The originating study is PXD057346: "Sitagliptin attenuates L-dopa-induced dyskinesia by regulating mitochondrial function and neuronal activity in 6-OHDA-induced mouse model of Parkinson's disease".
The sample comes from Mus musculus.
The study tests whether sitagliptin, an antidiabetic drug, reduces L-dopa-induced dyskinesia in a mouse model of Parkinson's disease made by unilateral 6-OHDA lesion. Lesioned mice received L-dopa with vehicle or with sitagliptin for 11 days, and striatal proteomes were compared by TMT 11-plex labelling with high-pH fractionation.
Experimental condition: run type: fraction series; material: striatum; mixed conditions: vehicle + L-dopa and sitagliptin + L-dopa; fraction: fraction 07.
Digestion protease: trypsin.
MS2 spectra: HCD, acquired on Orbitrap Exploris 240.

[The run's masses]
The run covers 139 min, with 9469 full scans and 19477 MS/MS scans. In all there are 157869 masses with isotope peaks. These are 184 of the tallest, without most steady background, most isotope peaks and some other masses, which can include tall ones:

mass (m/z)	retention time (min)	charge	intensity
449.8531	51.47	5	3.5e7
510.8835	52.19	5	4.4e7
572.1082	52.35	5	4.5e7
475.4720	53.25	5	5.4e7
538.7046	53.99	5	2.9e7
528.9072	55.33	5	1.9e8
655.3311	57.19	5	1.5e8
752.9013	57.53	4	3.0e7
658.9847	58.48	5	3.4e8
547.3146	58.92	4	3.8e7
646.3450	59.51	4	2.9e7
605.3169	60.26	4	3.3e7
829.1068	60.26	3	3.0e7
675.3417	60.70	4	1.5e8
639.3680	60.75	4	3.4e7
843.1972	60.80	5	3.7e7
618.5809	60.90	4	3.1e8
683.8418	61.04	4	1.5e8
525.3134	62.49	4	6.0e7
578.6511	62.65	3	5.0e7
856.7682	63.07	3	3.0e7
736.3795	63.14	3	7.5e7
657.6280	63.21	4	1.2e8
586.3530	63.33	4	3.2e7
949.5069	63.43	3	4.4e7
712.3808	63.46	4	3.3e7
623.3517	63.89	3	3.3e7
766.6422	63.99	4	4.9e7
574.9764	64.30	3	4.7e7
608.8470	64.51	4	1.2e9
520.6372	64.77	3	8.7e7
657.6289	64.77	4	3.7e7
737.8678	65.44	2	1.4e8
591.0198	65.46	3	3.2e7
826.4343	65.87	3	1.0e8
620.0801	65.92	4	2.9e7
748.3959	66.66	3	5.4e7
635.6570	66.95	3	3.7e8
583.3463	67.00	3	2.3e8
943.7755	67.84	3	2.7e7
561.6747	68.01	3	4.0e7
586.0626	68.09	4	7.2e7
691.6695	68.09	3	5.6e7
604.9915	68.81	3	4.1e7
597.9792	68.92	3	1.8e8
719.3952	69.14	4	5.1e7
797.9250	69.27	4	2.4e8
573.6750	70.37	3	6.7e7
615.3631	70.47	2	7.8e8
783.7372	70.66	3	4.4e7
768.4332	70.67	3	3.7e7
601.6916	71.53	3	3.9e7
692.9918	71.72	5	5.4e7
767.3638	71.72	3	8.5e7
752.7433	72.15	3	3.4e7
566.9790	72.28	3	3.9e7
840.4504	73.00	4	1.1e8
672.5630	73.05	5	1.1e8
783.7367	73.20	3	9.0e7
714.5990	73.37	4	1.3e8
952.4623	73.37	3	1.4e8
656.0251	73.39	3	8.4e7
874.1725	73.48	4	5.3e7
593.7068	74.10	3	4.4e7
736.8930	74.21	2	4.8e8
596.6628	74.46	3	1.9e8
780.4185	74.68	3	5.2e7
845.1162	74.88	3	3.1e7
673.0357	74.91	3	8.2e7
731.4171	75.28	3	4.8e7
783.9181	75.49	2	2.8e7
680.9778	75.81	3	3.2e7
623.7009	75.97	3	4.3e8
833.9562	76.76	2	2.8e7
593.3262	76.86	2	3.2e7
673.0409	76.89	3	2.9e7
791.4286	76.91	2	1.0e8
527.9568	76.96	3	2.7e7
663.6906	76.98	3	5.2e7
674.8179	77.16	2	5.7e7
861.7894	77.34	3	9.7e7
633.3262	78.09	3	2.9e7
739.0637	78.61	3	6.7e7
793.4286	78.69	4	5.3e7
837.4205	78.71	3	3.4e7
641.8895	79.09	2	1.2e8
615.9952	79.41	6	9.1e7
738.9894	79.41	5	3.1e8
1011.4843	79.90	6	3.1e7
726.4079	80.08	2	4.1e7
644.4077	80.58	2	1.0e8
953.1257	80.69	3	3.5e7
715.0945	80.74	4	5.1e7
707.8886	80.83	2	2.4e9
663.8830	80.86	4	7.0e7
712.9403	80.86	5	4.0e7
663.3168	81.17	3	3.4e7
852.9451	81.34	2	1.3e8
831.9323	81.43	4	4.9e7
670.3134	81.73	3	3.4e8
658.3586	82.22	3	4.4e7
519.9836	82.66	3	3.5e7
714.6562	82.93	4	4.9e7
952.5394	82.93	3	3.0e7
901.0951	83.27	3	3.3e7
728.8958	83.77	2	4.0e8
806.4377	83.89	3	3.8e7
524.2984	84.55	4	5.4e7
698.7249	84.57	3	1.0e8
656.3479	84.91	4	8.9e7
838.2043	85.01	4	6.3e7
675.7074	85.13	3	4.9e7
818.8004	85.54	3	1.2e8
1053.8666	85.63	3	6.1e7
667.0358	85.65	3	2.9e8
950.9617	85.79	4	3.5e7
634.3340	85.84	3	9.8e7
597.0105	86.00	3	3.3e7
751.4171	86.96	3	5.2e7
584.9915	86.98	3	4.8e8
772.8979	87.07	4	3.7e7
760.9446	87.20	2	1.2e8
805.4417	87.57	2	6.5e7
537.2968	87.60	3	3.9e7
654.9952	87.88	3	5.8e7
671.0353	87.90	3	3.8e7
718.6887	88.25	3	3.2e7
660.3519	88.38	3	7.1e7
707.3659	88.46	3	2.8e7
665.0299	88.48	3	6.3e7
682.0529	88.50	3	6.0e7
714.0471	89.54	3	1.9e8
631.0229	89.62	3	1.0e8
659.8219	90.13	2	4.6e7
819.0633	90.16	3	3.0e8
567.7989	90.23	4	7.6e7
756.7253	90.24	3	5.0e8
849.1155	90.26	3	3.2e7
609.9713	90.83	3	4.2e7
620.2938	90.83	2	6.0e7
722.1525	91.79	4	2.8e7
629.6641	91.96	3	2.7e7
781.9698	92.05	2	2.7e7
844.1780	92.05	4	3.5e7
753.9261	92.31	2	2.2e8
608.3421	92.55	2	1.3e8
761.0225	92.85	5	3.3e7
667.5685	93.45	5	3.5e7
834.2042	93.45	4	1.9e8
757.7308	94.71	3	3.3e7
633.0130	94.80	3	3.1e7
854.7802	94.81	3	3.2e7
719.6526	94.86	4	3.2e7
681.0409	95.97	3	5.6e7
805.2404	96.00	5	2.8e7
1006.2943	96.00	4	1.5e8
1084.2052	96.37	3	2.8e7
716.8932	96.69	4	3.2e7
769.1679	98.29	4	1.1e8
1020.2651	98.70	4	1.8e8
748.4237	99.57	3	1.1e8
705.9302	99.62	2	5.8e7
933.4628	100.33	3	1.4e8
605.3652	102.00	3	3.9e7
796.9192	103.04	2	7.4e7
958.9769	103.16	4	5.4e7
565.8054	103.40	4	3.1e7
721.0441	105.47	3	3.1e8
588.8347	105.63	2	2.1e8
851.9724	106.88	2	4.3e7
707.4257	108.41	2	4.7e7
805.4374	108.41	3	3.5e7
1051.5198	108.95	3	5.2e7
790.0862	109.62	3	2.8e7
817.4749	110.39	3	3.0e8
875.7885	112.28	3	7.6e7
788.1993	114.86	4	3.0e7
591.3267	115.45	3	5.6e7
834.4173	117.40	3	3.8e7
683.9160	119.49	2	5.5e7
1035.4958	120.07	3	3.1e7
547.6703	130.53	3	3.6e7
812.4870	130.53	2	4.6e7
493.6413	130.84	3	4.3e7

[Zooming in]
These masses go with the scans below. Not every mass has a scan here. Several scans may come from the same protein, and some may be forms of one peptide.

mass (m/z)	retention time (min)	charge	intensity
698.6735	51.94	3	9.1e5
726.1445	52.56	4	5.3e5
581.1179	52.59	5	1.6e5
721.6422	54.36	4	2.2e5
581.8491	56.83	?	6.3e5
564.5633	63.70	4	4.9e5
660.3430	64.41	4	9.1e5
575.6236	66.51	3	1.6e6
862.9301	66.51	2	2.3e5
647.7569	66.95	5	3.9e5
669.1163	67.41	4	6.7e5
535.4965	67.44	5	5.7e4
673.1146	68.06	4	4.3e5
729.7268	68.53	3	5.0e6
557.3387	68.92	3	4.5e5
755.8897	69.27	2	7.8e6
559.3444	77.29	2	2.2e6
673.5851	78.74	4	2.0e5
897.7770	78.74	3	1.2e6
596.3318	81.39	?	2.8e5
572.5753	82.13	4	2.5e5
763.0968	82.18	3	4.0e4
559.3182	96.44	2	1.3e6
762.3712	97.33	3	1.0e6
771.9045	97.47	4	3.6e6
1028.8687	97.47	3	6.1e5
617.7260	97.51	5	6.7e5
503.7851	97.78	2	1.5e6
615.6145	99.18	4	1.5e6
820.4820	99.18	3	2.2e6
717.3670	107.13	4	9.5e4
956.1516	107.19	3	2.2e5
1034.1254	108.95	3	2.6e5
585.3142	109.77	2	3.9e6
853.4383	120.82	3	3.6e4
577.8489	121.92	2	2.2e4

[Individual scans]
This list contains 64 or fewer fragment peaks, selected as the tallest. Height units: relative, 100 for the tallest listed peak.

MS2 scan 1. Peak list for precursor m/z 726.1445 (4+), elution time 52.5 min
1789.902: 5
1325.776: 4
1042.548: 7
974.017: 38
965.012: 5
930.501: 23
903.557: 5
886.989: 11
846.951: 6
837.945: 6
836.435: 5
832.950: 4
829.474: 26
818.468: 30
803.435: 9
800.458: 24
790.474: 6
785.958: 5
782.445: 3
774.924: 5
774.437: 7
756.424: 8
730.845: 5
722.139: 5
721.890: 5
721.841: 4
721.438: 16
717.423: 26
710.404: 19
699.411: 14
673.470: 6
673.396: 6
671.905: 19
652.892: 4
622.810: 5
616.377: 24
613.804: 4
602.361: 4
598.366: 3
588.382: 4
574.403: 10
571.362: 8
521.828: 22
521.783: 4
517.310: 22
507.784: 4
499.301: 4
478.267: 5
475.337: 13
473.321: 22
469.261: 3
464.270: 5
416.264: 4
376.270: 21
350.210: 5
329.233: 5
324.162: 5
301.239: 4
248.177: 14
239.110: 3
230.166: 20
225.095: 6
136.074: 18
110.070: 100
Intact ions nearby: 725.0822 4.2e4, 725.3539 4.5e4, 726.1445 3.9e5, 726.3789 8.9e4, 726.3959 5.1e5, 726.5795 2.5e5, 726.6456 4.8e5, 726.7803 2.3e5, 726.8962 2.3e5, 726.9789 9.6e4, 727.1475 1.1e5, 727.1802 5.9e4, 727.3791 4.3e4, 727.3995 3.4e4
Identified fragments:
- imm(H), 110.070
- int(HS), 225.095
- tag ion, 230.166
- int(TH), 239.110
- a1, 301.239
- b1, 329.233
- y1, 376.270
- b2, 416.264
- b7-H2O^2, 469.261
- y2, 475.337
- b7^2, 478.267
- b3-H2O, 499.301
- b3, 517.310
- b8^2, 521.783
- y3, 574.403
- a4, 588.382
- b4-H2O, 598.366
- b10-H2O^2, 613.804
- b4, 616.377
- b10^2, 622.810
- y10^2, 671.905
- y4, 673.470
- b5-H2O, 699.411
- b5, 717.423
- y11^2, 721.438
- b12-H2O^2, 721.841
- prec-NH3^4, 721.890
- prec-NH3^4+i, 722.139
- b12^2, 730.845
- y12^2, 785.958
- a6, 790.474
- b6-H2O, 800.458
- b6, 818.468
- y13^2, 829.474
- y14^2, 886.989
- y6, 903.557
- y15^2, 930.501
- y16-H2O^2, 965.012
- y16^2, 974.017
- y17^2, 1042.548
- y10-NH3, 1325.776
Proposed sequence: (tmt)-VSTVTTHSSDSEVPSRVTEVVVK(tmt) (confidence 99%)

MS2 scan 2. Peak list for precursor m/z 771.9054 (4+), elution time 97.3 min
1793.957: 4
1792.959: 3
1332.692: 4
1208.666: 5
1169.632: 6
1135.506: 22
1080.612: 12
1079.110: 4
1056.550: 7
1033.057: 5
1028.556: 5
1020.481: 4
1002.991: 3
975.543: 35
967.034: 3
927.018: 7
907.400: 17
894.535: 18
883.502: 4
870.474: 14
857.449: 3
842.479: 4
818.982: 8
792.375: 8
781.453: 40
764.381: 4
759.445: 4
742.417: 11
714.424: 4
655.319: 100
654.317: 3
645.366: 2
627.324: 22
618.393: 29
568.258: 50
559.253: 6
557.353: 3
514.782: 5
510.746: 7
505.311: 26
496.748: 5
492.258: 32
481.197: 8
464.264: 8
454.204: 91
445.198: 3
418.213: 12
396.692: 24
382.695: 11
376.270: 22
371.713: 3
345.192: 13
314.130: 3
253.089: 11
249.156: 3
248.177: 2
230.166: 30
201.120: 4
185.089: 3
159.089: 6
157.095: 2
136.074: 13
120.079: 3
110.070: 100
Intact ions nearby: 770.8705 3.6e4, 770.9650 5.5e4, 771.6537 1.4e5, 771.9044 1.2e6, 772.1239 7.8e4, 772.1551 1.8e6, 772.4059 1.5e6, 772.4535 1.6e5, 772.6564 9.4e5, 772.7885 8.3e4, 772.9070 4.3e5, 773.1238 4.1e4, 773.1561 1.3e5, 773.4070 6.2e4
Identified fragments:
- imm(H), 110.070
- imm(F), 120.079
- imm(Y), 136.074
- int(PS-CO), 157.095
- imm(W), 159.089
- int(PS), 185.089
- tag ion, 230.166
- int(HD), 253.089
- int(PSE), 314.130
- b1, 345.192
- y1, 376.270
- b4^2, 396.692
- b5-H2O^2, 445.198
- b5^2, 454.204
- a2, 464.264
- int(HDLD), 481.197
- b2, 492.258
- y2, 505.311
- b6^2, 510.746
- int(AK(tmt)Q), 557.353
- b7-H2O^2, 559.253
- b7^2, 568.258
- y3, 618.393
- a3, 627.324
- int(SEAK(tmt)), 645.366
- b3, 655.319
- int(PSEAK(tmt)), 742.417
- a4, 764.381
- y4, 781.453
- b4, 792.375
- y9^2, 818.982
- int(PSEAK(tmt)Q), 870.474
- y10^2, 883.502
- y5, 894.535
- b5, 907.400
- y11^2, 927.018
- y12-NH3^2, 967.034
- y12^2, 975.543
- b13^2, 1002.991
- b6, 1020.481
- y13^2, 1033.057
- y6, 1080.612
- b7, 1135.506
- y7, 1208.666
Proposed sequence: (tmt)-DFYHDLDPSEAK(tmt)QWLYLEK(tmt) (confidence 99%)

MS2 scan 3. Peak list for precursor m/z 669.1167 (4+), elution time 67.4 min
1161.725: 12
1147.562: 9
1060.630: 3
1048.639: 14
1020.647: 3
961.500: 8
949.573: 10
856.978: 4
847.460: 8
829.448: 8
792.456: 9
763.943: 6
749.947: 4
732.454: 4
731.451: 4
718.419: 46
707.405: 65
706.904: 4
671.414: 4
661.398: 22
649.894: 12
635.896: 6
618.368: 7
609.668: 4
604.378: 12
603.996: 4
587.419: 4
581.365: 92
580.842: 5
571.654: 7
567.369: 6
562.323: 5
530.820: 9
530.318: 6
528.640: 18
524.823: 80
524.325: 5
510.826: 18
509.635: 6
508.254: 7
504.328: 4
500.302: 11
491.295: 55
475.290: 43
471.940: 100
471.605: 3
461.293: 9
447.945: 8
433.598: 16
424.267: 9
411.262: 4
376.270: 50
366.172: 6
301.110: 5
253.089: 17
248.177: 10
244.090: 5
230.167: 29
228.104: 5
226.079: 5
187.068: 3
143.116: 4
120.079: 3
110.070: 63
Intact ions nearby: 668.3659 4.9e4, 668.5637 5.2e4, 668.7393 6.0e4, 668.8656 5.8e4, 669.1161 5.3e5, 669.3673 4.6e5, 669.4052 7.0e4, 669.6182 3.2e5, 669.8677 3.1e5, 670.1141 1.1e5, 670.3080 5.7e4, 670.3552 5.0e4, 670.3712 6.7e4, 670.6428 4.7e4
Identified fragments:
- imm(H), 110.070
- imm(F), 120.079
- int(GE), 187.068
- int(EN-H2O), 226.079
- tag ion, 230.167
- int(EN), 244.090
- int(HD), 253.089
- int(GEN), 301.110
- int(LHD), 366.172
- y1, 376.270
- b3^2, 411.262
- b7^3, 433.598
- b8^3, 471.940
- b4^2, 475.290
- y2, 491.295
- b9^3, 509.635
- b5^2, 524.823
- b10^3, 528.640
- b11^3, 571.654
- b6^2, 581.365
- b1, 587.419
- y3, 604.378
- b12^3, 609.668
- b7^2, 649.894
- y4, 661.398
- b8^2, 707.405
- y5, 718.419
- b9^2, 763.943
- b10^2, 792.456
- y6-H2O, 829.448
- y6, 847.460
- b11^2, 856.978
- b4, 949.573
- y7, 961.500
- a5, 1020.647
- b5, 1048.639
- y9, 1147.562
- b6, 1161.725
Proposed sequence: (tmt)-K(tmt)FSQVLHDIGENEGGIDK(tmt) (confidence 99%)

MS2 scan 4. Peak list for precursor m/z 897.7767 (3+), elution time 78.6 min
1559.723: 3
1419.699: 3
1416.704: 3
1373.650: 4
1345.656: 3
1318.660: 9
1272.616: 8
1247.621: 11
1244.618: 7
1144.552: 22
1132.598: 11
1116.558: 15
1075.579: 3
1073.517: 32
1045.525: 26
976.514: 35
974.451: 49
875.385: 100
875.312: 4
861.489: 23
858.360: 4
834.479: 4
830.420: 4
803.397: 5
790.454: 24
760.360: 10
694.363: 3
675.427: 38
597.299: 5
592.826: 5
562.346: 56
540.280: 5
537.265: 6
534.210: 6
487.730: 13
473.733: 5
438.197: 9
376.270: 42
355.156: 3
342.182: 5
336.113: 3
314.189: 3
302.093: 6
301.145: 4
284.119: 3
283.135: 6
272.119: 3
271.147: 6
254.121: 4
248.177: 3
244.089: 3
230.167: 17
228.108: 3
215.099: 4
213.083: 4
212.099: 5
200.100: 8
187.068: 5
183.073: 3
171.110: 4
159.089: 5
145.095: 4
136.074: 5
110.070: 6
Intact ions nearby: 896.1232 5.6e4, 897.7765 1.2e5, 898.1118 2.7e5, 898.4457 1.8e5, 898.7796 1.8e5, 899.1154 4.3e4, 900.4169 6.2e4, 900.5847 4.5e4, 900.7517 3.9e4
Identified fragments:
- imm(Y), 136.074
- imm(W), 159.089
- int(VA), 171.110
- int(AD), 187.068
- int(AQ), 200.100
- int(DV), 215.099
- tag ion, 230.167
- int(ADG), 244.089
- b2-NH3, 254.121
- b2, 271.147
- int(DGV), 272.119
- int(AQT-H2O), 283.135
- int(AQT), 301.145
- int(DAD), 302.093
- a3, 314.189
- int(GYD), 336.113
- b3, 342.182
- y1, 376.270
- b8^2, 438.197
- b9^2, 487.730
- int(PTGYD), 534.210
- b10^2, 537.265
- b5, 540.280
- y2, 562.346
- b6, 597.299
- y3, 675.427
- b7, 760.360
- y4, 790.454
- b8-NH3, 858.360
- y5, 861.489
- b8, 875.385
- b9, 974.451
- y6, 976.514
- a10, 1045.525
- b10, 1073.517
- y7, 1075.579
- a11, 1116.558
- y8, 1132.598
- b11, 1144.552
- a12, 1244.618
- y9, 1247.621
- b12, 1272.616
- y10, 1318.660
- a13, 1345.656
- b13, 1373.650
- y11, 1419.699
- b15, 1559.723
Proposed sequence: NRAPTGYDVVAQTADGVDADLWK(tmt) (confidence 99%)

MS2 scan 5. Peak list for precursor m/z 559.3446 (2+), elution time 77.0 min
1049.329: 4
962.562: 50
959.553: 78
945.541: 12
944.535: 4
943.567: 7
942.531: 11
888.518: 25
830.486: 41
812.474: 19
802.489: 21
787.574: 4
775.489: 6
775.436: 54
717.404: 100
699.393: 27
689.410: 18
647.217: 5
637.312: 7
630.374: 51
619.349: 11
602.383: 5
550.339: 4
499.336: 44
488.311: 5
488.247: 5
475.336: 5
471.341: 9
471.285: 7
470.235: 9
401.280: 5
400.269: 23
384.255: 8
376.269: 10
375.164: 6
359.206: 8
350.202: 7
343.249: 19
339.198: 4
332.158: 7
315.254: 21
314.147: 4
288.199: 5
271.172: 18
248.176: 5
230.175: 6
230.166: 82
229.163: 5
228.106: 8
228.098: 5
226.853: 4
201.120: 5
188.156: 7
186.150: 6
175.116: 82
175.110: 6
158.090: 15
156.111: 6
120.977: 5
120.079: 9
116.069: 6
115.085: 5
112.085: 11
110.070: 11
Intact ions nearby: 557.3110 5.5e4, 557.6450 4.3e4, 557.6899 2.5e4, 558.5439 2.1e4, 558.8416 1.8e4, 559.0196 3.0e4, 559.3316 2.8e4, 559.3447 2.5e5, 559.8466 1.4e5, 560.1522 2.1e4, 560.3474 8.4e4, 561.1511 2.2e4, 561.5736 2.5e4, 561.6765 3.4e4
Identified fragments:
- imm(R-NH3), 112.085
- y1-NH3, 158.090
- y1, 175.116
- int(SL), 201.120
- tag ion, 230.166
- y2-NH3, 271.172
- y2, 288.199
- int(MSL-H2O), 314.147
- a1, 315.254
- int(MSL), 332.158
- b1, 343.249
- int(GVMS), 375.164
- y3-NH3, 384.255
- b2, 400.269
- y3, 401.280
- y4-NH3, 471.285
- a3, 471.341
- y4, 488.311
- b3, 499.336
- prec-H2O^2, 550.339
- a4, 602.383
- y5, 619.349
- b4, 630.374
- a5, 689.410
- b5-H2O, 699.393
- b5, 717.404
- y7, 775.436
- a6, 802.489
- b6-H2O, 812.474
- b6, 830.486
- b7, 943.567
Proposed sequence: (tmt)-IGVMSLIR (confidence 99%)

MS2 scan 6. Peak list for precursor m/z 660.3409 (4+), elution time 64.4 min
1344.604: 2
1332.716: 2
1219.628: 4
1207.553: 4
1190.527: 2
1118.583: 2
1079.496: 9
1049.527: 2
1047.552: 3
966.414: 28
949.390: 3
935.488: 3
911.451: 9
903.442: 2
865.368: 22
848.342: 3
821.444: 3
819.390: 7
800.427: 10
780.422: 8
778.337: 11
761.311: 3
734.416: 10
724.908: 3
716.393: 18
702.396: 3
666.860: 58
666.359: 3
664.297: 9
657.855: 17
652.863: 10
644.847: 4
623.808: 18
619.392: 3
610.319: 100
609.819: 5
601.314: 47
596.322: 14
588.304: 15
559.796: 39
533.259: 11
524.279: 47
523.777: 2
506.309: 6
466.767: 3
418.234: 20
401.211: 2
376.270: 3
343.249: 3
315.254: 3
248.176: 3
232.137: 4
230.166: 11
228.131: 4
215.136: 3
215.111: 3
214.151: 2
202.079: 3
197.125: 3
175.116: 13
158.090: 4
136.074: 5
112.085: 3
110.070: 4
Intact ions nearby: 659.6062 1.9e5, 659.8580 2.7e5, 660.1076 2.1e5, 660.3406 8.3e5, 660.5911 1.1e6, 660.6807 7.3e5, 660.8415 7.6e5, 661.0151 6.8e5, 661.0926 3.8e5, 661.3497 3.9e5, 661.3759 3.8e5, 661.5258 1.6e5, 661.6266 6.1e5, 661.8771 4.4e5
Identified fragments:
- imm(R-NH3), 112.085
- y1-NH3, 158.090
- y1, 175.116
- int(TL-H2O), 197.125
- int(SN), 202.079
- y2-NH3, 215.111
- int(TL), 215.136
- int(VQ), 228.131
- tag ion, 230.166
- y2, 232.137
- y4-NH3, 401.211
- y4, 418.234
- b4^2, 466.767
- b5^2, 524.279
- y5, 533.259
- b6^2, 559.796
- b7-H2O^2, 601.314
- b7^2, 610.319
- b8-H2O^2, 657.855
- y6, 664.297
- b8^2, 666.860
- b9^2, 716.393
- y7-NH3, 761.311
- y7, 778.337
- b10^2, 780.422
- y8-NH3, 848.342
- y8, 865.368
- y9-NH3, 949.390
- y9, 966.414
- b5, 1047.552
- y10, 1079.496
- b6, 1118.583
- y11-NH3, 1190.527
- y11, 1207.553
- b7, 1219.628
- b8, 1332.716
Proposed sequence: (tmt)-K(tmt)AC(cam)NDATLVQITSNMDSVGR (confidence 99%)
Another precursor seems to contribute: (tmt)-IYIDSNNNPERFLR [z=3] - b2 506.309, b3 619.392, b4 734.416, b5 821.444, b6 935.488, b7 1049.527

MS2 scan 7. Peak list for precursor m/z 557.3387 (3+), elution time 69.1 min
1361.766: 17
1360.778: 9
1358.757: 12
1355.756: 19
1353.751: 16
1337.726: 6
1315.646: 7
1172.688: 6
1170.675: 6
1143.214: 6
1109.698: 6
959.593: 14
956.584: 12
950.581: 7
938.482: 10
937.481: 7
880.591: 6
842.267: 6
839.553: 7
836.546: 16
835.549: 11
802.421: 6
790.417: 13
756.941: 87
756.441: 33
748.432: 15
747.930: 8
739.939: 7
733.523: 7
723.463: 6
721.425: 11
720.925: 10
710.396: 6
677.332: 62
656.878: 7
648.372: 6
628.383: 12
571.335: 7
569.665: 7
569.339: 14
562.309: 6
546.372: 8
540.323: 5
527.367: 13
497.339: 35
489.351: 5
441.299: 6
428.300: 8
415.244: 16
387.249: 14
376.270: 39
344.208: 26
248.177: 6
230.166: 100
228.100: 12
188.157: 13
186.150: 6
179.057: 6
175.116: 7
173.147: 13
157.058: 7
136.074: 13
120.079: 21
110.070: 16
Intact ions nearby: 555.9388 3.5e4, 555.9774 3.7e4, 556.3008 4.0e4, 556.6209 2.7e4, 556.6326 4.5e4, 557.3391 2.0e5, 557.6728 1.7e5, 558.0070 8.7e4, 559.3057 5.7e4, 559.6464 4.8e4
Identified fragments:
- imm(F), 120.079
- tag ion, 230.166
- b1, 344.208
- y1, 376.270
- a2, 387.249
- b2, 415.244
- y4^2, 497.339
- b3, 562.309
- y6^2, 628.383
- b4, 677.332
- y2, 733.523
- b5, 790.417
- y3, 880.591
- b6, 937.481
Proposed sequence: (tmt)-NAFDLFK(tmt)K(tmt) (confidence 99%)

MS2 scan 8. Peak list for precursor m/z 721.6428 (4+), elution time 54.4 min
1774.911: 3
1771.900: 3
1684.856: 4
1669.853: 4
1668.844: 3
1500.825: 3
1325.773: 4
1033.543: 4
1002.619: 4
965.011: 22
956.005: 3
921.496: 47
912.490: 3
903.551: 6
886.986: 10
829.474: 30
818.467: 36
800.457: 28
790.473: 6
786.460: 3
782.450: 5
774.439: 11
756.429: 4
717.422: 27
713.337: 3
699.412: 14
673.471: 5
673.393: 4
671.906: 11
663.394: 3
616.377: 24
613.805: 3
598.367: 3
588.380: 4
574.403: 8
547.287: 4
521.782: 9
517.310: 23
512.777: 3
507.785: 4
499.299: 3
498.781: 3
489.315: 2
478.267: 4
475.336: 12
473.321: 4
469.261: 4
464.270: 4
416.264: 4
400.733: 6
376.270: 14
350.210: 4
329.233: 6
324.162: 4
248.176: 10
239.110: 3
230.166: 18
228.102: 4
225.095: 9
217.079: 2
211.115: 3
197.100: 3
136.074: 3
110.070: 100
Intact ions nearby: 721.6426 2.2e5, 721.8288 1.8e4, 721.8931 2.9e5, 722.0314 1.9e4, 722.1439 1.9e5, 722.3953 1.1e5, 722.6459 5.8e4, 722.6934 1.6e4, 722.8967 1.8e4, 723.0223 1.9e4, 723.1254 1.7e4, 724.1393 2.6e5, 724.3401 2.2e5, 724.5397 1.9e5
Compared with scan 1, this peptide measures about 18.01 Da lighter. Recurring here: that scan's y1, y2, y3, y4, y6, y10^2, y13^2 and y14^2. Shifted by that mass, divided by the ion's charge: that scan's b10^2 to 613.805, y15^2 to 921.496, y16^2 to 965.011, y17^2 to 1033.543.
Identified fragments:
- imm(H), 110.070
- int(HS-CO), 197.100
- int(TH-CO), 211.115
- int(SE), 217.079
- int(HS), 225.095
- tag ion, 230.166
- int(TH), 239.110
- b1, 329.233
- y1, 376.270
- b2, 416.264
- b7-H2O^2, 469.261
- y2, 475.336
- b7^2, 478.267
- a3, 489.315
- b3-H2O, 499.299
- b8-H2O^2, 512.777
- b3, 517.310
- b8^2, 521.782
- b9-H2O^2, 547.287
- y3, 574.403
- a4, 588.380
- b4-H2O, 598.367
- b10^2, 613.805
- b4, 616.377
- y10-NH3^2, 663.394
- y10^2, 671.906
- y4, 673.471
- b5-H2O, 699.412
- b5, 717.422
- a6, 790.473
- b6-H2O, 800.457
- b6, 818.467
- y13^2, 829.474
- y14^2, 886.986
- y6, 903.551
- y15-H2O^2, 912.490
- y15^2, 921.496
- y16-H2O^2, 956.005
- y16^2, 965.011
- y7, 1002.619
- y17^2, 1033.543
- y10-NH3, 1325.773
Proposed sequence: (tmt)-VSTVTTHSS(-h2o)DSEVPSRVTEVVVK(tmt) (confidence 70%); or (tmt)-VSTVTTHS(-h2o)SDSEVPSRVTEVVVK(tmt) (confidence 10%); or another sequence or form (confidence 20%)
The peaks do not settle the modification site.

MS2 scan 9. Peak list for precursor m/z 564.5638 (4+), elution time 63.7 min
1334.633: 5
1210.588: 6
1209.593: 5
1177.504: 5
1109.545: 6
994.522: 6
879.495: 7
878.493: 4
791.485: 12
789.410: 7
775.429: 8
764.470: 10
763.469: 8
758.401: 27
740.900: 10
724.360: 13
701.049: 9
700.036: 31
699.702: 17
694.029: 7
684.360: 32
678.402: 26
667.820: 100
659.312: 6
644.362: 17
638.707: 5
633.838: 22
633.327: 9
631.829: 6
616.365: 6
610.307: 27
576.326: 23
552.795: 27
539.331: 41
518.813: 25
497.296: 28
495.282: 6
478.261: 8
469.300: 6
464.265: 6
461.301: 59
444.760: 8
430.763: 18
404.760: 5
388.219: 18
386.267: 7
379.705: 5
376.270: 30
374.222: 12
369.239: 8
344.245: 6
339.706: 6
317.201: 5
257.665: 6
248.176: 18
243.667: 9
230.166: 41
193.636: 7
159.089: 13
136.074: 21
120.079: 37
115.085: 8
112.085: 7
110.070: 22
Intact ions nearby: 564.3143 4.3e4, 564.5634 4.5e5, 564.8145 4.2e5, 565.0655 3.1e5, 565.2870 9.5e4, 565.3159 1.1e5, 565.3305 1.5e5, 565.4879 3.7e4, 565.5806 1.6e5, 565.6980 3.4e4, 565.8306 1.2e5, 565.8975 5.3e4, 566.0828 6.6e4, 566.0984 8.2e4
Identified fragments:
- imm(R-NH3), 112.085
- imm(F), 120.079
- imm(Y), 136.074
- b1^2, 193.636
- tag ion, 230.166
- b2^2, 257.665
- y3-NH3^2, 339.706
- y1, 376.270
- b4-NH3^2, 379.705
- b1, 386.267
- b4^2, 388.219
- y4^2, 404.760
- b5^2, 444.760
- y5^2, 461.301
- b6^2, 495.282
- b2-NH3, 497.296
- y6^2, 518.813
- y2, 539.331
- b7^2, 552.795
- y7^2, 576.326
- b8^2, 610.307
- y8^2, 633.838
- b3-NH3, 644.362
- b9-NH3^2, 659.312
- b9^2, 667.820
- y3-NH3, 678.402
- y9^2, 684.360
- b10^2, 724.360
- y10^2, 740.900
- b4-NH3, 758.401
- b4, 775.429
- y11-NH3^2, 789.410
- y4-NH3, 791.485
- b9, 1334.633
Proposed sequence: (tmt)-RQFNLTDDDLLRYK(tmt) (confidence 99%)

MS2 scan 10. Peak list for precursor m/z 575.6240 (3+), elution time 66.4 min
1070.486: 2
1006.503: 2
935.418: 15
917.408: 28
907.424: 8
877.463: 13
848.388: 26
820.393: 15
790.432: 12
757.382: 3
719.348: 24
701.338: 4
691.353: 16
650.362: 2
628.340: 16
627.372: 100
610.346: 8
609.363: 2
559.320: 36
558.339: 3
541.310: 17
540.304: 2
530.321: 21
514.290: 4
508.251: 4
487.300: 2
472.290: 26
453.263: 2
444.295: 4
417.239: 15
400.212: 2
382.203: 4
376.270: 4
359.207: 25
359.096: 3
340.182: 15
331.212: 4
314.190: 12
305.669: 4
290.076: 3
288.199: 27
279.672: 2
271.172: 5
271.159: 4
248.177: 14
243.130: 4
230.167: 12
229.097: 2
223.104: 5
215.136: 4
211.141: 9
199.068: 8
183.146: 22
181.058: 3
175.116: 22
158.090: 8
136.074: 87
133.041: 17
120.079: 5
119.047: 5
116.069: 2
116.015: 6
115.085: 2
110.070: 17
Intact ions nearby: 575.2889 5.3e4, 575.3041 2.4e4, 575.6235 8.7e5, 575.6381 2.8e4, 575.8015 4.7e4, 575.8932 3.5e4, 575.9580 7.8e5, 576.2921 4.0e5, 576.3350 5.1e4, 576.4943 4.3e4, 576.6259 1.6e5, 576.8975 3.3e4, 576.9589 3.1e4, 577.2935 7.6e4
Identified fragments:
- imm(C(cam)), 133.041
- imm(Y), 136.074
- y1-NH3, 158.090
- y1, 175.116
- int(PI-CO), 183.146
- int(PI), 211.141
- int(IE-CO), 215.136
- tag ion, 230.167
- int(IE), 243.130
- y2-NH3, 271.172
- y2, 288.199
- int(C(cam)E), 290.076
- y5^2, 314.190
- a1, 331.212
- int(PIE), 340.182
- b1, 359.207
- y3-NH3, 400.212
- y3, 417.239
- a2, 444.295
- int(PIEL), 453.263
- b2, 472.290
- y4, 530.321
- b3-H2O, 541.310
- b3, 559.320
- y5-H2O, 609.363
- y5-NH3, 610.346
- y5, 627.372
- a4, 691.353
- b4-H2O, 701.338
- b4, 719.348
- y6, 790.432
- a5, 820.393
- b5, 848.388
- y7, 877.463
- a6, 907.424
- b6-H2O, 917.408
- b6, 935.418
- y8, 1006.503
Proposed sequence: (tmt)-ELSC(cam)ESYPIELR (confidence 99%)

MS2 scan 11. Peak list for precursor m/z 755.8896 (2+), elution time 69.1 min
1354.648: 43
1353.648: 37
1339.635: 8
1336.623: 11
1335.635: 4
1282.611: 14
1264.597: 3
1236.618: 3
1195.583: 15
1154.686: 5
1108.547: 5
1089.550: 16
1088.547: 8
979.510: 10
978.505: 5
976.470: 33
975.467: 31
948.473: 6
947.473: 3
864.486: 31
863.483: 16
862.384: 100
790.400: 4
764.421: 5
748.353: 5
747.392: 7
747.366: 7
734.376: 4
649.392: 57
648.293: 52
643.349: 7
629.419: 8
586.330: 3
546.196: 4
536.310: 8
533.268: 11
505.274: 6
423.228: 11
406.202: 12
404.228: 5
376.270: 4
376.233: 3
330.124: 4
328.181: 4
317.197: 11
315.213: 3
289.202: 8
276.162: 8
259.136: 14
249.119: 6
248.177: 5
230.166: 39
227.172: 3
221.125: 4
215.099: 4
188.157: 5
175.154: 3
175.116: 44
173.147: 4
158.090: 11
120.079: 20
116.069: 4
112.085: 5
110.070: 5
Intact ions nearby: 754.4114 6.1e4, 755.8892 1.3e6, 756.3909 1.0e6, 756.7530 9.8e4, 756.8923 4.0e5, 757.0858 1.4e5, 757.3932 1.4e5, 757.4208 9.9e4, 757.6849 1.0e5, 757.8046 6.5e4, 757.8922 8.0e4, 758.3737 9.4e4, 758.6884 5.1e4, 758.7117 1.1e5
Identified fragments:
- imm(R-NH3), 112.085
- imm(F), 120.079
- y1-NH3, 158.090
- y1, 175.116
- int(DV), 215.099
- int(FT-CO), 221.125
- int(II), 227.172
- tag ion, 230.166
- int(FT), 249.119
- y2-NH3, 259.136
- y2, 276.162
- a1, 289.202
- b1, 317.197
- int(VDI), 328.181
- int(DVD), 330.124
- a2, 376.233
- b2, 404.228
- y3-NH3, 406.202
- y3, 423.228
- a3, 505.274
- b3, 533.268
- y4, 536.310
- b4, 648.293
- y5, 649.392
- b5, 747.366
- y6-NH3, 747.392
- y6, 764.421
- b6, 862.384
- y7, 863.483
- a7, 947.473
- b7, 975.467
- b7+i, 976.470
- y8, 978.505
- b8, 1088.547
Proposed sequence: (tmt)-SSEDVDIIFTR (confidence 99%)

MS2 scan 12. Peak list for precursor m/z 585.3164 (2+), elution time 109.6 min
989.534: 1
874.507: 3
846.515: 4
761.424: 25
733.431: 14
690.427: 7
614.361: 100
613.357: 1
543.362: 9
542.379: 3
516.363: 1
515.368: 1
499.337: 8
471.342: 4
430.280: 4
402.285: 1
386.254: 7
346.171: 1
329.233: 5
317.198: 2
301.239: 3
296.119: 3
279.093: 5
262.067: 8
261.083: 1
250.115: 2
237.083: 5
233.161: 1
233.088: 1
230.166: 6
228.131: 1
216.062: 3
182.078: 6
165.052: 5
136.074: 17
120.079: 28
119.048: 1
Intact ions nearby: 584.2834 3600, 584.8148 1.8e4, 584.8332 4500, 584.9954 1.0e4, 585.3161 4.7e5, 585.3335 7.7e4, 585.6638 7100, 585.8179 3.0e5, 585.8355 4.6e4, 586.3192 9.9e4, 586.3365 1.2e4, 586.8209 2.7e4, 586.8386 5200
Identified fragments:
- imm(F), 120.079
- imm(Y), 136.074
- y1, 182.078
- int(LN), 228.131
- tag ion, 230.166
- y2-NH3, 279.093
- y2, 296.119
- a1, 301.239
- b1, 329.233
- b2, 386.254
- a3, 471.342
- b3, 499.337
- b4, 614.361
- a5, 733.431
- b5, 761.424
- a6, 846.515
- b6, 874.507
Proposed sequence: (tmt)-VGIDFLNY (confidence 99%)

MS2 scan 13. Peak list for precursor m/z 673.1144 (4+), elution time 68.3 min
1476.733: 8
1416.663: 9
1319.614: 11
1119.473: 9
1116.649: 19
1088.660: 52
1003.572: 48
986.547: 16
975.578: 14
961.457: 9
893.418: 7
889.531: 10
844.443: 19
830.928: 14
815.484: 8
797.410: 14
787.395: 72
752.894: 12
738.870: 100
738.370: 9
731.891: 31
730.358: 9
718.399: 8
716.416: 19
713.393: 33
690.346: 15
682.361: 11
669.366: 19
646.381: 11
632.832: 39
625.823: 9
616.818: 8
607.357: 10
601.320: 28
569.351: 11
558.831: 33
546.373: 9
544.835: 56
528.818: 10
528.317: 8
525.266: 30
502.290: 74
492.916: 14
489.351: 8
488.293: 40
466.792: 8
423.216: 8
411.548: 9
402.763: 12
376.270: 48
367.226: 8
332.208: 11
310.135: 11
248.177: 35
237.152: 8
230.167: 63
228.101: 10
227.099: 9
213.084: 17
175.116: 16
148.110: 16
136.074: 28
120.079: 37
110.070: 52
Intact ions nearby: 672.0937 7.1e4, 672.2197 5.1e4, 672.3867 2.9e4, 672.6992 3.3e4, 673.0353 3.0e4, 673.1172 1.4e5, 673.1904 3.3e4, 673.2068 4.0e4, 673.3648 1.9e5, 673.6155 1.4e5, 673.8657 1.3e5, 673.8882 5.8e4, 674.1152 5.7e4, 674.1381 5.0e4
Identified fragments:
- imm(F), 120.079
- int(PD), 213.084
- tag ion, 230.167
- b2^2, 237.152
- int(PPD), 310.135
- y3^2, 332.208
- b4^2, 367.226
- y1, 376.270
- int(LPPD), 423.216
- y10^3, 492.916
- b7^2, 502.290
- y11^3, 525.266
- b8^2, 558.831
- b3-NH3, 569.351
- b9^2, 607.357
- y8^2, 632.832
- y3-NH3, 646.381
- y9^2, 690.346
- b11^2, 713.393
- b4-NH3, 716.416
- y10-NH3^2, 730.358
- y10^2, 738.870
- y11^2, 787.395
- b5-NH3, 815.484
- b6, 889.531
- a7, 975.578
- b7-NH3, 986.547
- b7, 1003.572
- a8, 1088.660
- b8, 1116.649
- y10, 1476.733
Proposed sequence: (tmt)-SRLFVGNLPPDITEEEMRK(tmt) (confidence 99%)

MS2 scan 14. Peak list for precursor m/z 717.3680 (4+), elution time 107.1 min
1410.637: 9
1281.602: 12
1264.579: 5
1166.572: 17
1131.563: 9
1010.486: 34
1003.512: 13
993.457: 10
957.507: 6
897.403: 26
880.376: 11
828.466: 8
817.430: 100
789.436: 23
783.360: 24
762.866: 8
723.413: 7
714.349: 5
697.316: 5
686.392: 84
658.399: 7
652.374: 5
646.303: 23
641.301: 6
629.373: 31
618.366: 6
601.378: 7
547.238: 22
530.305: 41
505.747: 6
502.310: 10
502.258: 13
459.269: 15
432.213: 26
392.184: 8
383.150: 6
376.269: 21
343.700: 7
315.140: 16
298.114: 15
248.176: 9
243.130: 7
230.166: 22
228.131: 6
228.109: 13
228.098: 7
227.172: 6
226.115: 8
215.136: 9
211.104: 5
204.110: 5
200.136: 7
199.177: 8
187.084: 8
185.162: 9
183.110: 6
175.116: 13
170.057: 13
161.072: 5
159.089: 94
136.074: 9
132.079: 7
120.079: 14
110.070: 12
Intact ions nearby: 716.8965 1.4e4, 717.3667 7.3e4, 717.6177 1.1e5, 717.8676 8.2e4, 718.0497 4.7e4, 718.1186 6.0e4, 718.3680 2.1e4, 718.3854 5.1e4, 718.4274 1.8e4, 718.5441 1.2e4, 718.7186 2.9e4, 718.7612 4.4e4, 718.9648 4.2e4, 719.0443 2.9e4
Identified fragments:
- imm(H), 110.070
- imm(W), 159.089
- y1, 175.116
- int(LL-CO), 199.177
- int(QV-CO), 200.136
- int(LE-CO), 215.136
- int(LL), 227.172
- int(QV), 228.131
- tag ion, 230.166
- int(LE), 243.130
- y5-NH3^2, 315.140
- y6^2, 392.184
- y3, 432.213
- b2, 459.269
- a3, 502.310
- y8^2, 505.747
- b3, 530.305
- y4, 547.238
- a4, 601.378
- b4, 629.373
- y11^2, 641.301
- y5, 646.303
- a5, 658.399
- b5, 686.392
- y12-NH3^2, 697.316
- y6, 783.360
- a6, 789.436
- b6, 817.430
- y7-NH3, 880.376
- y7, 897.403
- y8-NH3, 993.457
- b7, 1003.512
- y8, 1010.486
- b8, 1131.563
- y10, 1166.572
- y11-NH3, 1264.579
- y11, 1281.602
- y12, 1410.637
Proposed sequence: (tmt)-TQAVGMWQVLLEDGVLNHVDQER (confidence 90%)

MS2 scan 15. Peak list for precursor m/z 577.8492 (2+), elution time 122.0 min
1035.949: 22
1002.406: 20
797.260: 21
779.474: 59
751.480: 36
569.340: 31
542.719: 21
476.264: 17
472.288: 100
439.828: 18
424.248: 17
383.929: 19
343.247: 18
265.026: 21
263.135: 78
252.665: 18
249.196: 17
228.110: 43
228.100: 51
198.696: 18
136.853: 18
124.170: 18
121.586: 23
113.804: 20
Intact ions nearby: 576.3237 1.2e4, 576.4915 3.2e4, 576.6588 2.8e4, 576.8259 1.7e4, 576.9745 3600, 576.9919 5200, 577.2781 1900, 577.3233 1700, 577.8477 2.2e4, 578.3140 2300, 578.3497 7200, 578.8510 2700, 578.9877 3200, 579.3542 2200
Identified fragments:
- y2, 263.135
- b2, 472.288
- b3, 569.340
- b5, 779.474
Proposed sequence: (tmt)-LEPPLIPF (confidence 95%)

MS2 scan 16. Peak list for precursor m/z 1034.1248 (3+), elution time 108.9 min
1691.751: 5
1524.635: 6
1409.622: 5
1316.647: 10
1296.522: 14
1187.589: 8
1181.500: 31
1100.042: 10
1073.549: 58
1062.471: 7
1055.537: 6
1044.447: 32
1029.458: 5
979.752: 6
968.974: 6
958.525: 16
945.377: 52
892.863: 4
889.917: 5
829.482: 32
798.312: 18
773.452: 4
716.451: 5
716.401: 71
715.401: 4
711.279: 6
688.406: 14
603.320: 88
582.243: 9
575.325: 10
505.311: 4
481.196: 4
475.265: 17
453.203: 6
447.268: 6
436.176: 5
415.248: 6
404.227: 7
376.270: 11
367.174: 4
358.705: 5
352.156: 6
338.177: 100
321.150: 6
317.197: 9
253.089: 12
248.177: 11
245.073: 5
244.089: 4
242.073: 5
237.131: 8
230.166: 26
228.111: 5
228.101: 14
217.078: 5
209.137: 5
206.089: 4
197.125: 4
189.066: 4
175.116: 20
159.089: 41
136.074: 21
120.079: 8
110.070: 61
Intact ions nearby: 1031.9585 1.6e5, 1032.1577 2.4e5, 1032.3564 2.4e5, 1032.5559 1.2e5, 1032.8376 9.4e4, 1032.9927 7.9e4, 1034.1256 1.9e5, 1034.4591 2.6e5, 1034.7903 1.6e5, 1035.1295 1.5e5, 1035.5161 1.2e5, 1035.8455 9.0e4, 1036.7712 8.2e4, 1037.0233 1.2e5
Identified fragments:
- imm(H), 110.070
- imm(F), 120.079
- imm(Y), 136.074
- imm(W), 159.089
- y1, 175.116
- int(GM), 189.066
- int(HV-CO), 209.137
- int(SE), 217.078
- tag ion, 230.166
- int(HV), 237.131
- int(ED), 245.073
- int(DH), 253.089
- b1, 317.197
- y2-NH3, 321.150
- y2, 338.177
- int(DHV), 352.156
- b2, 404.227
- y3-NH3, 436.176
- a3, 447.268
- y3, 453.203
- b3, 475.265
- int(DIDH), 481.196
- a4, 575.325
- y4, 582.243
- b4, 603.320
- a5, 688.406
- y5, 711.279
- b5, 716.401
- y6, 798.312
- b6, 829.482
- y14^2, 892.863
- y7, 945.377
- b7, 958.525
- y8, 1044.447
- b8-H2O, 1055.537
- b8, 1073.549
- y9, 1181.500
- y10, 1296.522
- b10, 1316.647
- y11, 1409.622
- y12, 1524.635
- b13, 1691.751
Proposed sequence: (tmt)-SSAQLLEDWGMEDIDHVFSEEDYR (confidence 99%)

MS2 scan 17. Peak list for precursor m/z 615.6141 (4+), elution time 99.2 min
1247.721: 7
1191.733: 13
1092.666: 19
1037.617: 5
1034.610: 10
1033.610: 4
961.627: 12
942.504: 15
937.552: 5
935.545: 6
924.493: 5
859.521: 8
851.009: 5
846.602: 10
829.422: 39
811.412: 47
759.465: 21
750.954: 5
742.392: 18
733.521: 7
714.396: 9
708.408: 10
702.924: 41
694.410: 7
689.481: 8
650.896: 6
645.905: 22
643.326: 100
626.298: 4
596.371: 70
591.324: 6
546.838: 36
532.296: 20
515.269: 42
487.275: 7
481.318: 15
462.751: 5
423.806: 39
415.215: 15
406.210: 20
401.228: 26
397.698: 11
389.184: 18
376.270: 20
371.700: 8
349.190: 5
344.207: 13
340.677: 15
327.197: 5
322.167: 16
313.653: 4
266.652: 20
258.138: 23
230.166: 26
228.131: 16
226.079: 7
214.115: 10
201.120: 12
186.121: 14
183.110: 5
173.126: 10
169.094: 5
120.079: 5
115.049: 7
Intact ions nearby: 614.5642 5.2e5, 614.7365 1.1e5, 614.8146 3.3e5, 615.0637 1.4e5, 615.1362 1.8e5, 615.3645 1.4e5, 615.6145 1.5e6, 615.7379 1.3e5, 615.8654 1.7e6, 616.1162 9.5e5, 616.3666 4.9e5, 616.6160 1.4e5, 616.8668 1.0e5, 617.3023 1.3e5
Identified fragments:
- int(GG), 115.049
- int(SL-CO), 173.126
- int(SL-H2O), 183.110
- int(NV-CO), 186.121
- int(SL), 201.120
- int(NV), 214.115
- int(QV), 228.131
- tag ion, 230.166
- int(LNV), 327.197
- b2, 344.207
- y1, 376.270
- b3, 401.228
- y3^2, 423.806
- y4^2, 481.318
- a4, 487.275
- b4, 515.269
- y5^2, 546.838
- y6^2, 596.371
- b5-NH3, 626.298
- b5, 643.326
- y7^2, 645.905
- y8-NH3^2, 694.410
- y8^2, 702.924
- a6, 714.396
- y2, 733.521
- b6, 742.392
- y9-NH3^2, 750.954
- y9^2, 759.465
- b7-H2O, 811.412
- b7, 829.422
- y3, 846.602
- y11-NH3^2, 851.009
- y11^2, 859.521
- b8-H2O, 924.493
- b8, 942.504
- y4, 961.627
- y5, 1092.666
- y6, 1191.733
Proposed sequence: (tmt)-GGGNQVSLLNVVMDLK(tmt)K(tmt) (confidence 99%)

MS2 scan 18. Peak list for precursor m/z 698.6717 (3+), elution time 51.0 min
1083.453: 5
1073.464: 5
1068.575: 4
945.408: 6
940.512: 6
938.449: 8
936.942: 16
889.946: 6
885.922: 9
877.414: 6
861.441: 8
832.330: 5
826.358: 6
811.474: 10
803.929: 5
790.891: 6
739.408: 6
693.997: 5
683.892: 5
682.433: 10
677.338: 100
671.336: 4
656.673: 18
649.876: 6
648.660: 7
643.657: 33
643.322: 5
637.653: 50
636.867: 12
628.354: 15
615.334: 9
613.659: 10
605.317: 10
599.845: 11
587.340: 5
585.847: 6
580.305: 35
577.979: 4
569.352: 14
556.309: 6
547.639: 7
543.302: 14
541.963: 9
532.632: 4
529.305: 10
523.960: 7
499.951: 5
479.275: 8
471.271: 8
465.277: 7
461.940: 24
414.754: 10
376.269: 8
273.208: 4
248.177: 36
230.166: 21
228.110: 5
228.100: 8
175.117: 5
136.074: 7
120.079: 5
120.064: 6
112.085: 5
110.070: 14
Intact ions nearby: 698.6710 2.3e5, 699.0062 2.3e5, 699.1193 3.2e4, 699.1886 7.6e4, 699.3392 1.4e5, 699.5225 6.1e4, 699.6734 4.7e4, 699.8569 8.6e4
Identified fragments:
- imm(R-NH3), 112.085
- y1, 120.064
- tag ion, 230.166
- b5^2, 414.754
- b6^2, 479.275
- b7^2, 543.302
- b3-NH3, 569.352
- b8^2, 599.845
- b9^2, 628.354
- prec-CH4SO^3, 677.338
- b4-NH3, 682.433
- b5-NH3, 811.474
- y8-CH4SO, 832.330
- b6-NH3, 940.512
- y9-CH4SO, 945.408
- b7-NH3, 1068.575
- y10-CH4SO, 1073.464
Proposed sequence: (tmt)-ISRLEEQLGRM(ox)EN(deam)GDT (confidence 65%); or another sequence or form (confidence 35%)

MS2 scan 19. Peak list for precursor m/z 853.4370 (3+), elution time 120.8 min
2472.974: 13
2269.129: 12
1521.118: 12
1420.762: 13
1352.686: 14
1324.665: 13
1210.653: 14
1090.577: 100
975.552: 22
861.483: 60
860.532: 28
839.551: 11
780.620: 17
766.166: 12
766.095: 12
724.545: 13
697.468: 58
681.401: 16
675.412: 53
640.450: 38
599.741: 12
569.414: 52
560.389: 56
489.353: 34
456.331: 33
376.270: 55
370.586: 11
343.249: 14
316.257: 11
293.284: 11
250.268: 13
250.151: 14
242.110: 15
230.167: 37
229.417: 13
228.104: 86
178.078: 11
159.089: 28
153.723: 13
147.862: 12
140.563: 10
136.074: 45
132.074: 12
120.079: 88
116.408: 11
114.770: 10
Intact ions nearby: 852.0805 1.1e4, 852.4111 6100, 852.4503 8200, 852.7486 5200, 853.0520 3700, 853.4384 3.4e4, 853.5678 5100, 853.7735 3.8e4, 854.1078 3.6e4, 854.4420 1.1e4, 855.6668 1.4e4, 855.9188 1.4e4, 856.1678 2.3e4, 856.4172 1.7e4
Identified fragments:
- imm(F), 120.079
- imm(Y), 136.074
- imm(W), 159.089
- tag ion, 230.167
- b1, 343.249
- y1, 376.270
- b2, 456.331
- y2, 489.353
- y3, 560.389
- b3, 569.414
- b4, 640.450
- y4, 675.412
- b5, 697.468
- b6, 860.532
- y5, 861.483
- b7, 975.552
- b8, 1090.577
Proposed sequence: (tmt)-LLLAGYDDFNC(cam)SVWDALK(tmt) (confidence 99%)

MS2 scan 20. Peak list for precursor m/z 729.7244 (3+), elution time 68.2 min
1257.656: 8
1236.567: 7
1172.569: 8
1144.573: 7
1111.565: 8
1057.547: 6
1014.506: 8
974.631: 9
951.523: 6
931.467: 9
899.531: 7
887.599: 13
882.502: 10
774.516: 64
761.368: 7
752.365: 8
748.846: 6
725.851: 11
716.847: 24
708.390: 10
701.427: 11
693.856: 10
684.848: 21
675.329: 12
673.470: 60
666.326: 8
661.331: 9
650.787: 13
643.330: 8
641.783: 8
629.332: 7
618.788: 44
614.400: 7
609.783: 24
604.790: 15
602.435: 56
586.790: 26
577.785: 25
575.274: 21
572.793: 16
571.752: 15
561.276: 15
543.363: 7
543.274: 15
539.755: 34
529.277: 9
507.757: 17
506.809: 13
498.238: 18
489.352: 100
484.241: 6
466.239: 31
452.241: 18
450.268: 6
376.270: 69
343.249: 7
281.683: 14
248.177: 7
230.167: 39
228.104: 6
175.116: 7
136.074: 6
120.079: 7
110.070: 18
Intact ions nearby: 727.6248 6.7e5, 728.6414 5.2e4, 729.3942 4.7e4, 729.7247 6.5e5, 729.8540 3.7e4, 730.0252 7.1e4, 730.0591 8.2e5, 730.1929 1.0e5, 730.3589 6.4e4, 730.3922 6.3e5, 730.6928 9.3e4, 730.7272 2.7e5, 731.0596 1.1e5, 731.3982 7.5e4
Identified fragments:
- imm(F), 120.079
- tag ion, 230.167
- y1, 376.270
- y2, 489.352
- b6^2, 498.238
- b7^2, 571.752
- y3, 602.435
- b9-H2O^2, 641.783
- b9^2, 650.787
- y4, 673.470
- prec-CH4SO^3, 708.390
- b11-H2O^2, 748.846
- y5, 774.516
- y6, 887.599
- b6-CH4SO, 931.467
- y7, 974.631
- b9-CH4SO, 1236.567
Proposed sequence: (tmt)-RM(ox)FEGEM(ox)ASLTAILK(tmt) (confidence 99%)

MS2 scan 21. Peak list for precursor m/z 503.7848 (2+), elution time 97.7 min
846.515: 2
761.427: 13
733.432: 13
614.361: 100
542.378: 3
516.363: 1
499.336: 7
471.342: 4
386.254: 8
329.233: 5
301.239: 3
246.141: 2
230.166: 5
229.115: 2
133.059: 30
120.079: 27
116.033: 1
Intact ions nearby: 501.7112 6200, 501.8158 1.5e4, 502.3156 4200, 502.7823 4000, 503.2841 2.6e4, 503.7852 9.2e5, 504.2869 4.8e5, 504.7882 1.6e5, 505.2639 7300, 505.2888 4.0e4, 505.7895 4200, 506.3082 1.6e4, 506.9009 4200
Compared with scan 12, this peptide measures about 163.06 Da lighter. Recurring here: scan 12's b1, b2, b3, b4 and b5. Shifted by that mass: that scan's y2 to 133.059 (y1 here).
Identified fragments:
- y1-NH3, 116.033
- imm(F), 120.079
- y1, 133.059
- y2-NH3, 229.115
- tag ion, 230.166
- y2, 246.141
- a1, 301.239
- b1, 329.233
- b2, 386.254
- a3, 471.342
- b3, 499.336
- b4, 614.361
- a5, 733.432
- b5, 761.427
Proposed sequence: (tmt)-VGIDFLN (confidence 99%)

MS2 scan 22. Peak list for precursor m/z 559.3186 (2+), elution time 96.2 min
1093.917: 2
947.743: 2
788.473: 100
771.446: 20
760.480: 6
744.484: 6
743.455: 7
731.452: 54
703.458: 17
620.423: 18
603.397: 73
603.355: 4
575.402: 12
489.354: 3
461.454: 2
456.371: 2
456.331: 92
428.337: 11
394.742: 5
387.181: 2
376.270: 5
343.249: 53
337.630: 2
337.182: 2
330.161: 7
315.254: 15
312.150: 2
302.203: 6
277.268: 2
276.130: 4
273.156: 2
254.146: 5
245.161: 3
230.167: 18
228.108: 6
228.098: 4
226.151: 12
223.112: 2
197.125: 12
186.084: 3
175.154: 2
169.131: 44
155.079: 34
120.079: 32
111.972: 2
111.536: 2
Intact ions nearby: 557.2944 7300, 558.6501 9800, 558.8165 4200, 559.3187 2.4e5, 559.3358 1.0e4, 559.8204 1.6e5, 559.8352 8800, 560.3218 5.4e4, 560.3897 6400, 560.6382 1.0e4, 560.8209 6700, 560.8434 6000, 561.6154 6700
Identified fragments:
- imm(F), 120.079
- int(GP), 155.079
- int(PV-CO), 169.131
- int(QG), 186.084
- int(PV), 197.125
- tag ion, 230.167
- int(GPV), 254.146
- int(FQ), 276.130
- y3-H2O, 312.150
- a1, 315.254
- y3, 330.161
- b1, 343.249
- y4, 387.181
- a2, 428.337
- b2, 456.331
- a3, 575.402
- b3, 603.397
- a4, 703.458
- b4, 731.452
- a5, 760.480
- b5-NH3, 771.446
- b5, 788.473
Proposed sequence: (tmt)-LIFQGPVD (confidence 99%)

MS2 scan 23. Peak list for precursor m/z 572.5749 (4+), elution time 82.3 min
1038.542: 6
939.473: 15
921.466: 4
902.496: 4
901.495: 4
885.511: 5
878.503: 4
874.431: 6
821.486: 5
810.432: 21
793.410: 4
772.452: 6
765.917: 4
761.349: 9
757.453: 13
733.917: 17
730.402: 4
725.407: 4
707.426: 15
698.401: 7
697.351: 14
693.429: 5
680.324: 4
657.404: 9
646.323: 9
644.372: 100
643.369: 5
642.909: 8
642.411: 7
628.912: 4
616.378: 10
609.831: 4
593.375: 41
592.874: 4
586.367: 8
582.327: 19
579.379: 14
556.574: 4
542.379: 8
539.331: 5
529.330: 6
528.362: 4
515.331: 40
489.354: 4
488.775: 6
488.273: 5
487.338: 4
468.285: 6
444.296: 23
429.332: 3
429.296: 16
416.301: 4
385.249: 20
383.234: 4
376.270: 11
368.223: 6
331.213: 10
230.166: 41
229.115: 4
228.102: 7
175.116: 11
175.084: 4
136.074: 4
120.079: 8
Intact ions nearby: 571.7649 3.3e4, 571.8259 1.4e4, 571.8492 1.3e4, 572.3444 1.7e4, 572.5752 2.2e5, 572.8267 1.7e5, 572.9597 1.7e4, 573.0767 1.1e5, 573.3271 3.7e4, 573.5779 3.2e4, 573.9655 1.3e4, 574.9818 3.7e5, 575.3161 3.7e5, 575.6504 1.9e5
Identified fragments:
- y1, 175.116
- int(VE), 229.115
- tag ion, 230.166
- b1, 331.213
- y3-NH3, 368.223
- y3, 385.249
- a2, 416.301
- int(AK(tmt)), 429.296
- b2, 444.296
- y4-CH4SO, 468.285
- a3, 487.338
- b3, 515.331
- int(AK(tmt)V), 528.362
- int(IAK(tmt)), 542.379
- prec-CH4SO^4, 556.574
- y5-CH4SO, 582.327
- int(K(tmt)VE), 586.367
- b7^2, 593.375
- a4, 616.378
- b8^2, 642.909
- b4, 644.372
- y5, 646.323
- int(AK(tmt)VE), 657.404
- y6-CH4SO, 697.351
- y10-CH4SO^2, 698.401
- b9^2, 707.426
- y10^2, 730.402
- y11-CH4SO^2, 733.917
- b5, 757.453
- y6, 761.349
- y11^2, 765.917
- y7-CH4SO, 810.432
- b11^2, 821.486
- y7, 874.431
- b12^2, 878.503
- y8-CH4SO, 939.473
- y9-CH4SO, 1038.542
Proposed sequence: (tmt)-TLAEIAK(tmt)VELDNM(ox)PLR (confidence 99%)

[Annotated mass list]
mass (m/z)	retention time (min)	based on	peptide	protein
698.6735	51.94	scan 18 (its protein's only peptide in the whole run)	(tmt)-ISRLEEQLGRM(ox)EN(deam)GDT (uncertain)	Coro1b, if the peptide is right (rests on one peptide)
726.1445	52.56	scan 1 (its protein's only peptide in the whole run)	(tmt)-VSTVTTHSSDSEVPSRVTEVVVK(tmt)	Clu (rests on one peptide)
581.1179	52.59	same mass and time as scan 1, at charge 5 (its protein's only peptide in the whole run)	(tmt)-VSTVTTHSSDSEVPSRVTEVVVK(tmt)	Clu (rests on one peptide)
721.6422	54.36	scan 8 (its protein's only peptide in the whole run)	(tmt)-VSTVTTHSS(-h2o)DSEVPSRVTEVVVK(tmt) (uncertain)	Clu, if the peptide is right (rests on one peptide)
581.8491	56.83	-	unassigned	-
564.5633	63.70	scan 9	(tmt)-RQFNLTDDDLLRYK(tmt)	Gbe1
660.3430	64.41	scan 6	(tmt)-K(tmt)AC(cam)NDATLVQITSNMDSVGR	Gnb4
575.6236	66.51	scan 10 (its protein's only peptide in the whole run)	(tmt)-ELSC(cam)ESYPIELR	Adgrl3 (rests on one peptide)
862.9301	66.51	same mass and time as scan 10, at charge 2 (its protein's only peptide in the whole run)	(tmt)-ELSC(cam)ESYPIELR	Adgrl3 (rests on one peptide)
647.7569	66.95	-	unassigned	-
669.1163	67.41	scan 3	(tmt)-K(tmt)FSQVLHDIGENEGGIDK(tmt)	Gbe1
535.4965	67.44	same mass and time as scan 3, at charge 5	(tmt)-K(tmt)FSQVLHDIGENEGGIDK(tmt)	Gbe1
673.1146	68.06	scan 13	(tmt)-SRLFVGNLPPDITEEEMRK(tmt)	Nono
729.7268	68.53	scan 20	(tmt)-RM(ox)FEGEM(ox)ASLTAILK(tmt)	Fn3krp
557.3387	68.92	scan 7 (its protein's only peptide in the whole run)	(tmt)-NAFDLFK(tmt)K(tmt)	Mphosph8 (rests on one peptide)
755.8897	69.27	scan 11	(tmt)-SSEDVDIIFTR	Rapgef4
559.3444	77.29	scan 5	(tmt)-IGVMSLIR	Chd4
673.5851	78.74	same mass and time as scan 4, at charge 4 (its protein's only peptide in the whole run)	NRAPTGYDVVAQTADGVDADLWK(tmt)	Mvb12b (rests on one peptide)
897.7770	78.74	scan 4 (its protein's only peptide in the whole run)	NRAPTGYDVVAQTADGVDADLWK(tmt)	Mvb12b (rests on one peptide)
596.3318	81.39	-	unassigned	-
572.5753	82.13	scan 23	(tmt)-TLAEIAK(tmt)VELDNM(ox)PLR	Nono
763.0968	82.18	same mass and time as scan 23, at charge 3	(tmt)-TLAEIAK(tmt)VELDNM(ox)PLR	Nono
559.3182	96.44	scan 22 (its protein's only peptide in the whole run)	(tmt)-LIFQGPVD	Peli2 (rests on one peptide)
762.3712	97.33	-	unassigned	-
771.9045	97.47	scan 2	(tmt)-DFYHDLDPSEAK(tmt)QWLYLEK(tmt)	Hspa12a
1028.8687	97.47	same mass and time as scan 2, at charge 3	(tmt)-DFYHDLDPSEAK(tmt)QWLYLEK(tmt)	Hspa12a
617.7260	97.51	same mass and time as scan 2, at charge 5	(tmt)-DFYHDLDPSEAK(tmt)QWLYLEK(tmt)	Hspa12a
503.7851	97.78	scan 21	(tmt)-VGIDFLN	Hspa12a
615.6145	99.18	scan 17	(tmt)-GGGNQVSLLNVVMDLK(tmt)K(tmt)	Chd4
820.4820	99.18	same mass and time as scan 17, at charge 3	(tmt)-GGGNQVSLLNVVMDLK(tmt)K(tmt)	Chd4
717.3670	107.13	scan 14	(tmt)-TQAVGMWQVLLEDGVLNHVDQER	Rapgef4
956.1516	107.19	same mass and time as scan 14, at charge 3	(tmt)-TQAVGMWQVLLEDGVLNHVDQER	Rapgef4
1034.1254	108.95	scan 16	(tmt)-SSAQLLEDWGMEDIDHVFSEEDYR	Chd4
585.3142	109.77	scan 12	(tmt)-VGIDFLNY	Hspa12a
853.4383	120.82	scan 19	(tmt)-LLLAGYDDFNC(cam)SVWDALK(tmt)	Gnb4
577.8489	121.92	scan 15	(tmt)-LEPPLIPF	Rapgef4

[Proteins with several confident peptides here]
- Scans 2, 12 and 21: 3 peptides of Heat shock 70 kDa protein 12A (Hspa12a, Q8K0U4). These scans cover residues 120-138 and 668-675 of its 675 residues.
- Scans 3 and 9: 2 peptides of 1,4-alpha-glucan-branching enzyme (Gbe1, Q9D6Y9). These scans cover residues 51-68 and 565-578 of its 702 residues.
- Scans 5, 16 and 17: 3 peptides of Chromodomain-helicase-DNA-binding protein 4 (Chd4, Q6PDQ2). These scans cover residues 143-166, 994-1010 and 1489-1496 of its 1915 residues.
- Scans 6 and 19: 2 peptides of Guanine nucleotide-binding protein subunit beta-4 (Gnb4, P29387). These scans cover residues 23-42 and 284-301 of its 340 residues.
- Scans 11, 14 and 15: 3 peptides of Rap guanine nucleotide exchange factor 4 (Rapgef4, Q9EQZ6). These scans cover residues 27-37, 256-278 and 916-923 of its 1011 residues.
- Scans 13 and 23: 2 peptides of Non-POU domain-containing octamer-binding protein (Nono, Q99K48). These scans cover residues 76-94 and 122-137 of its 473 residues.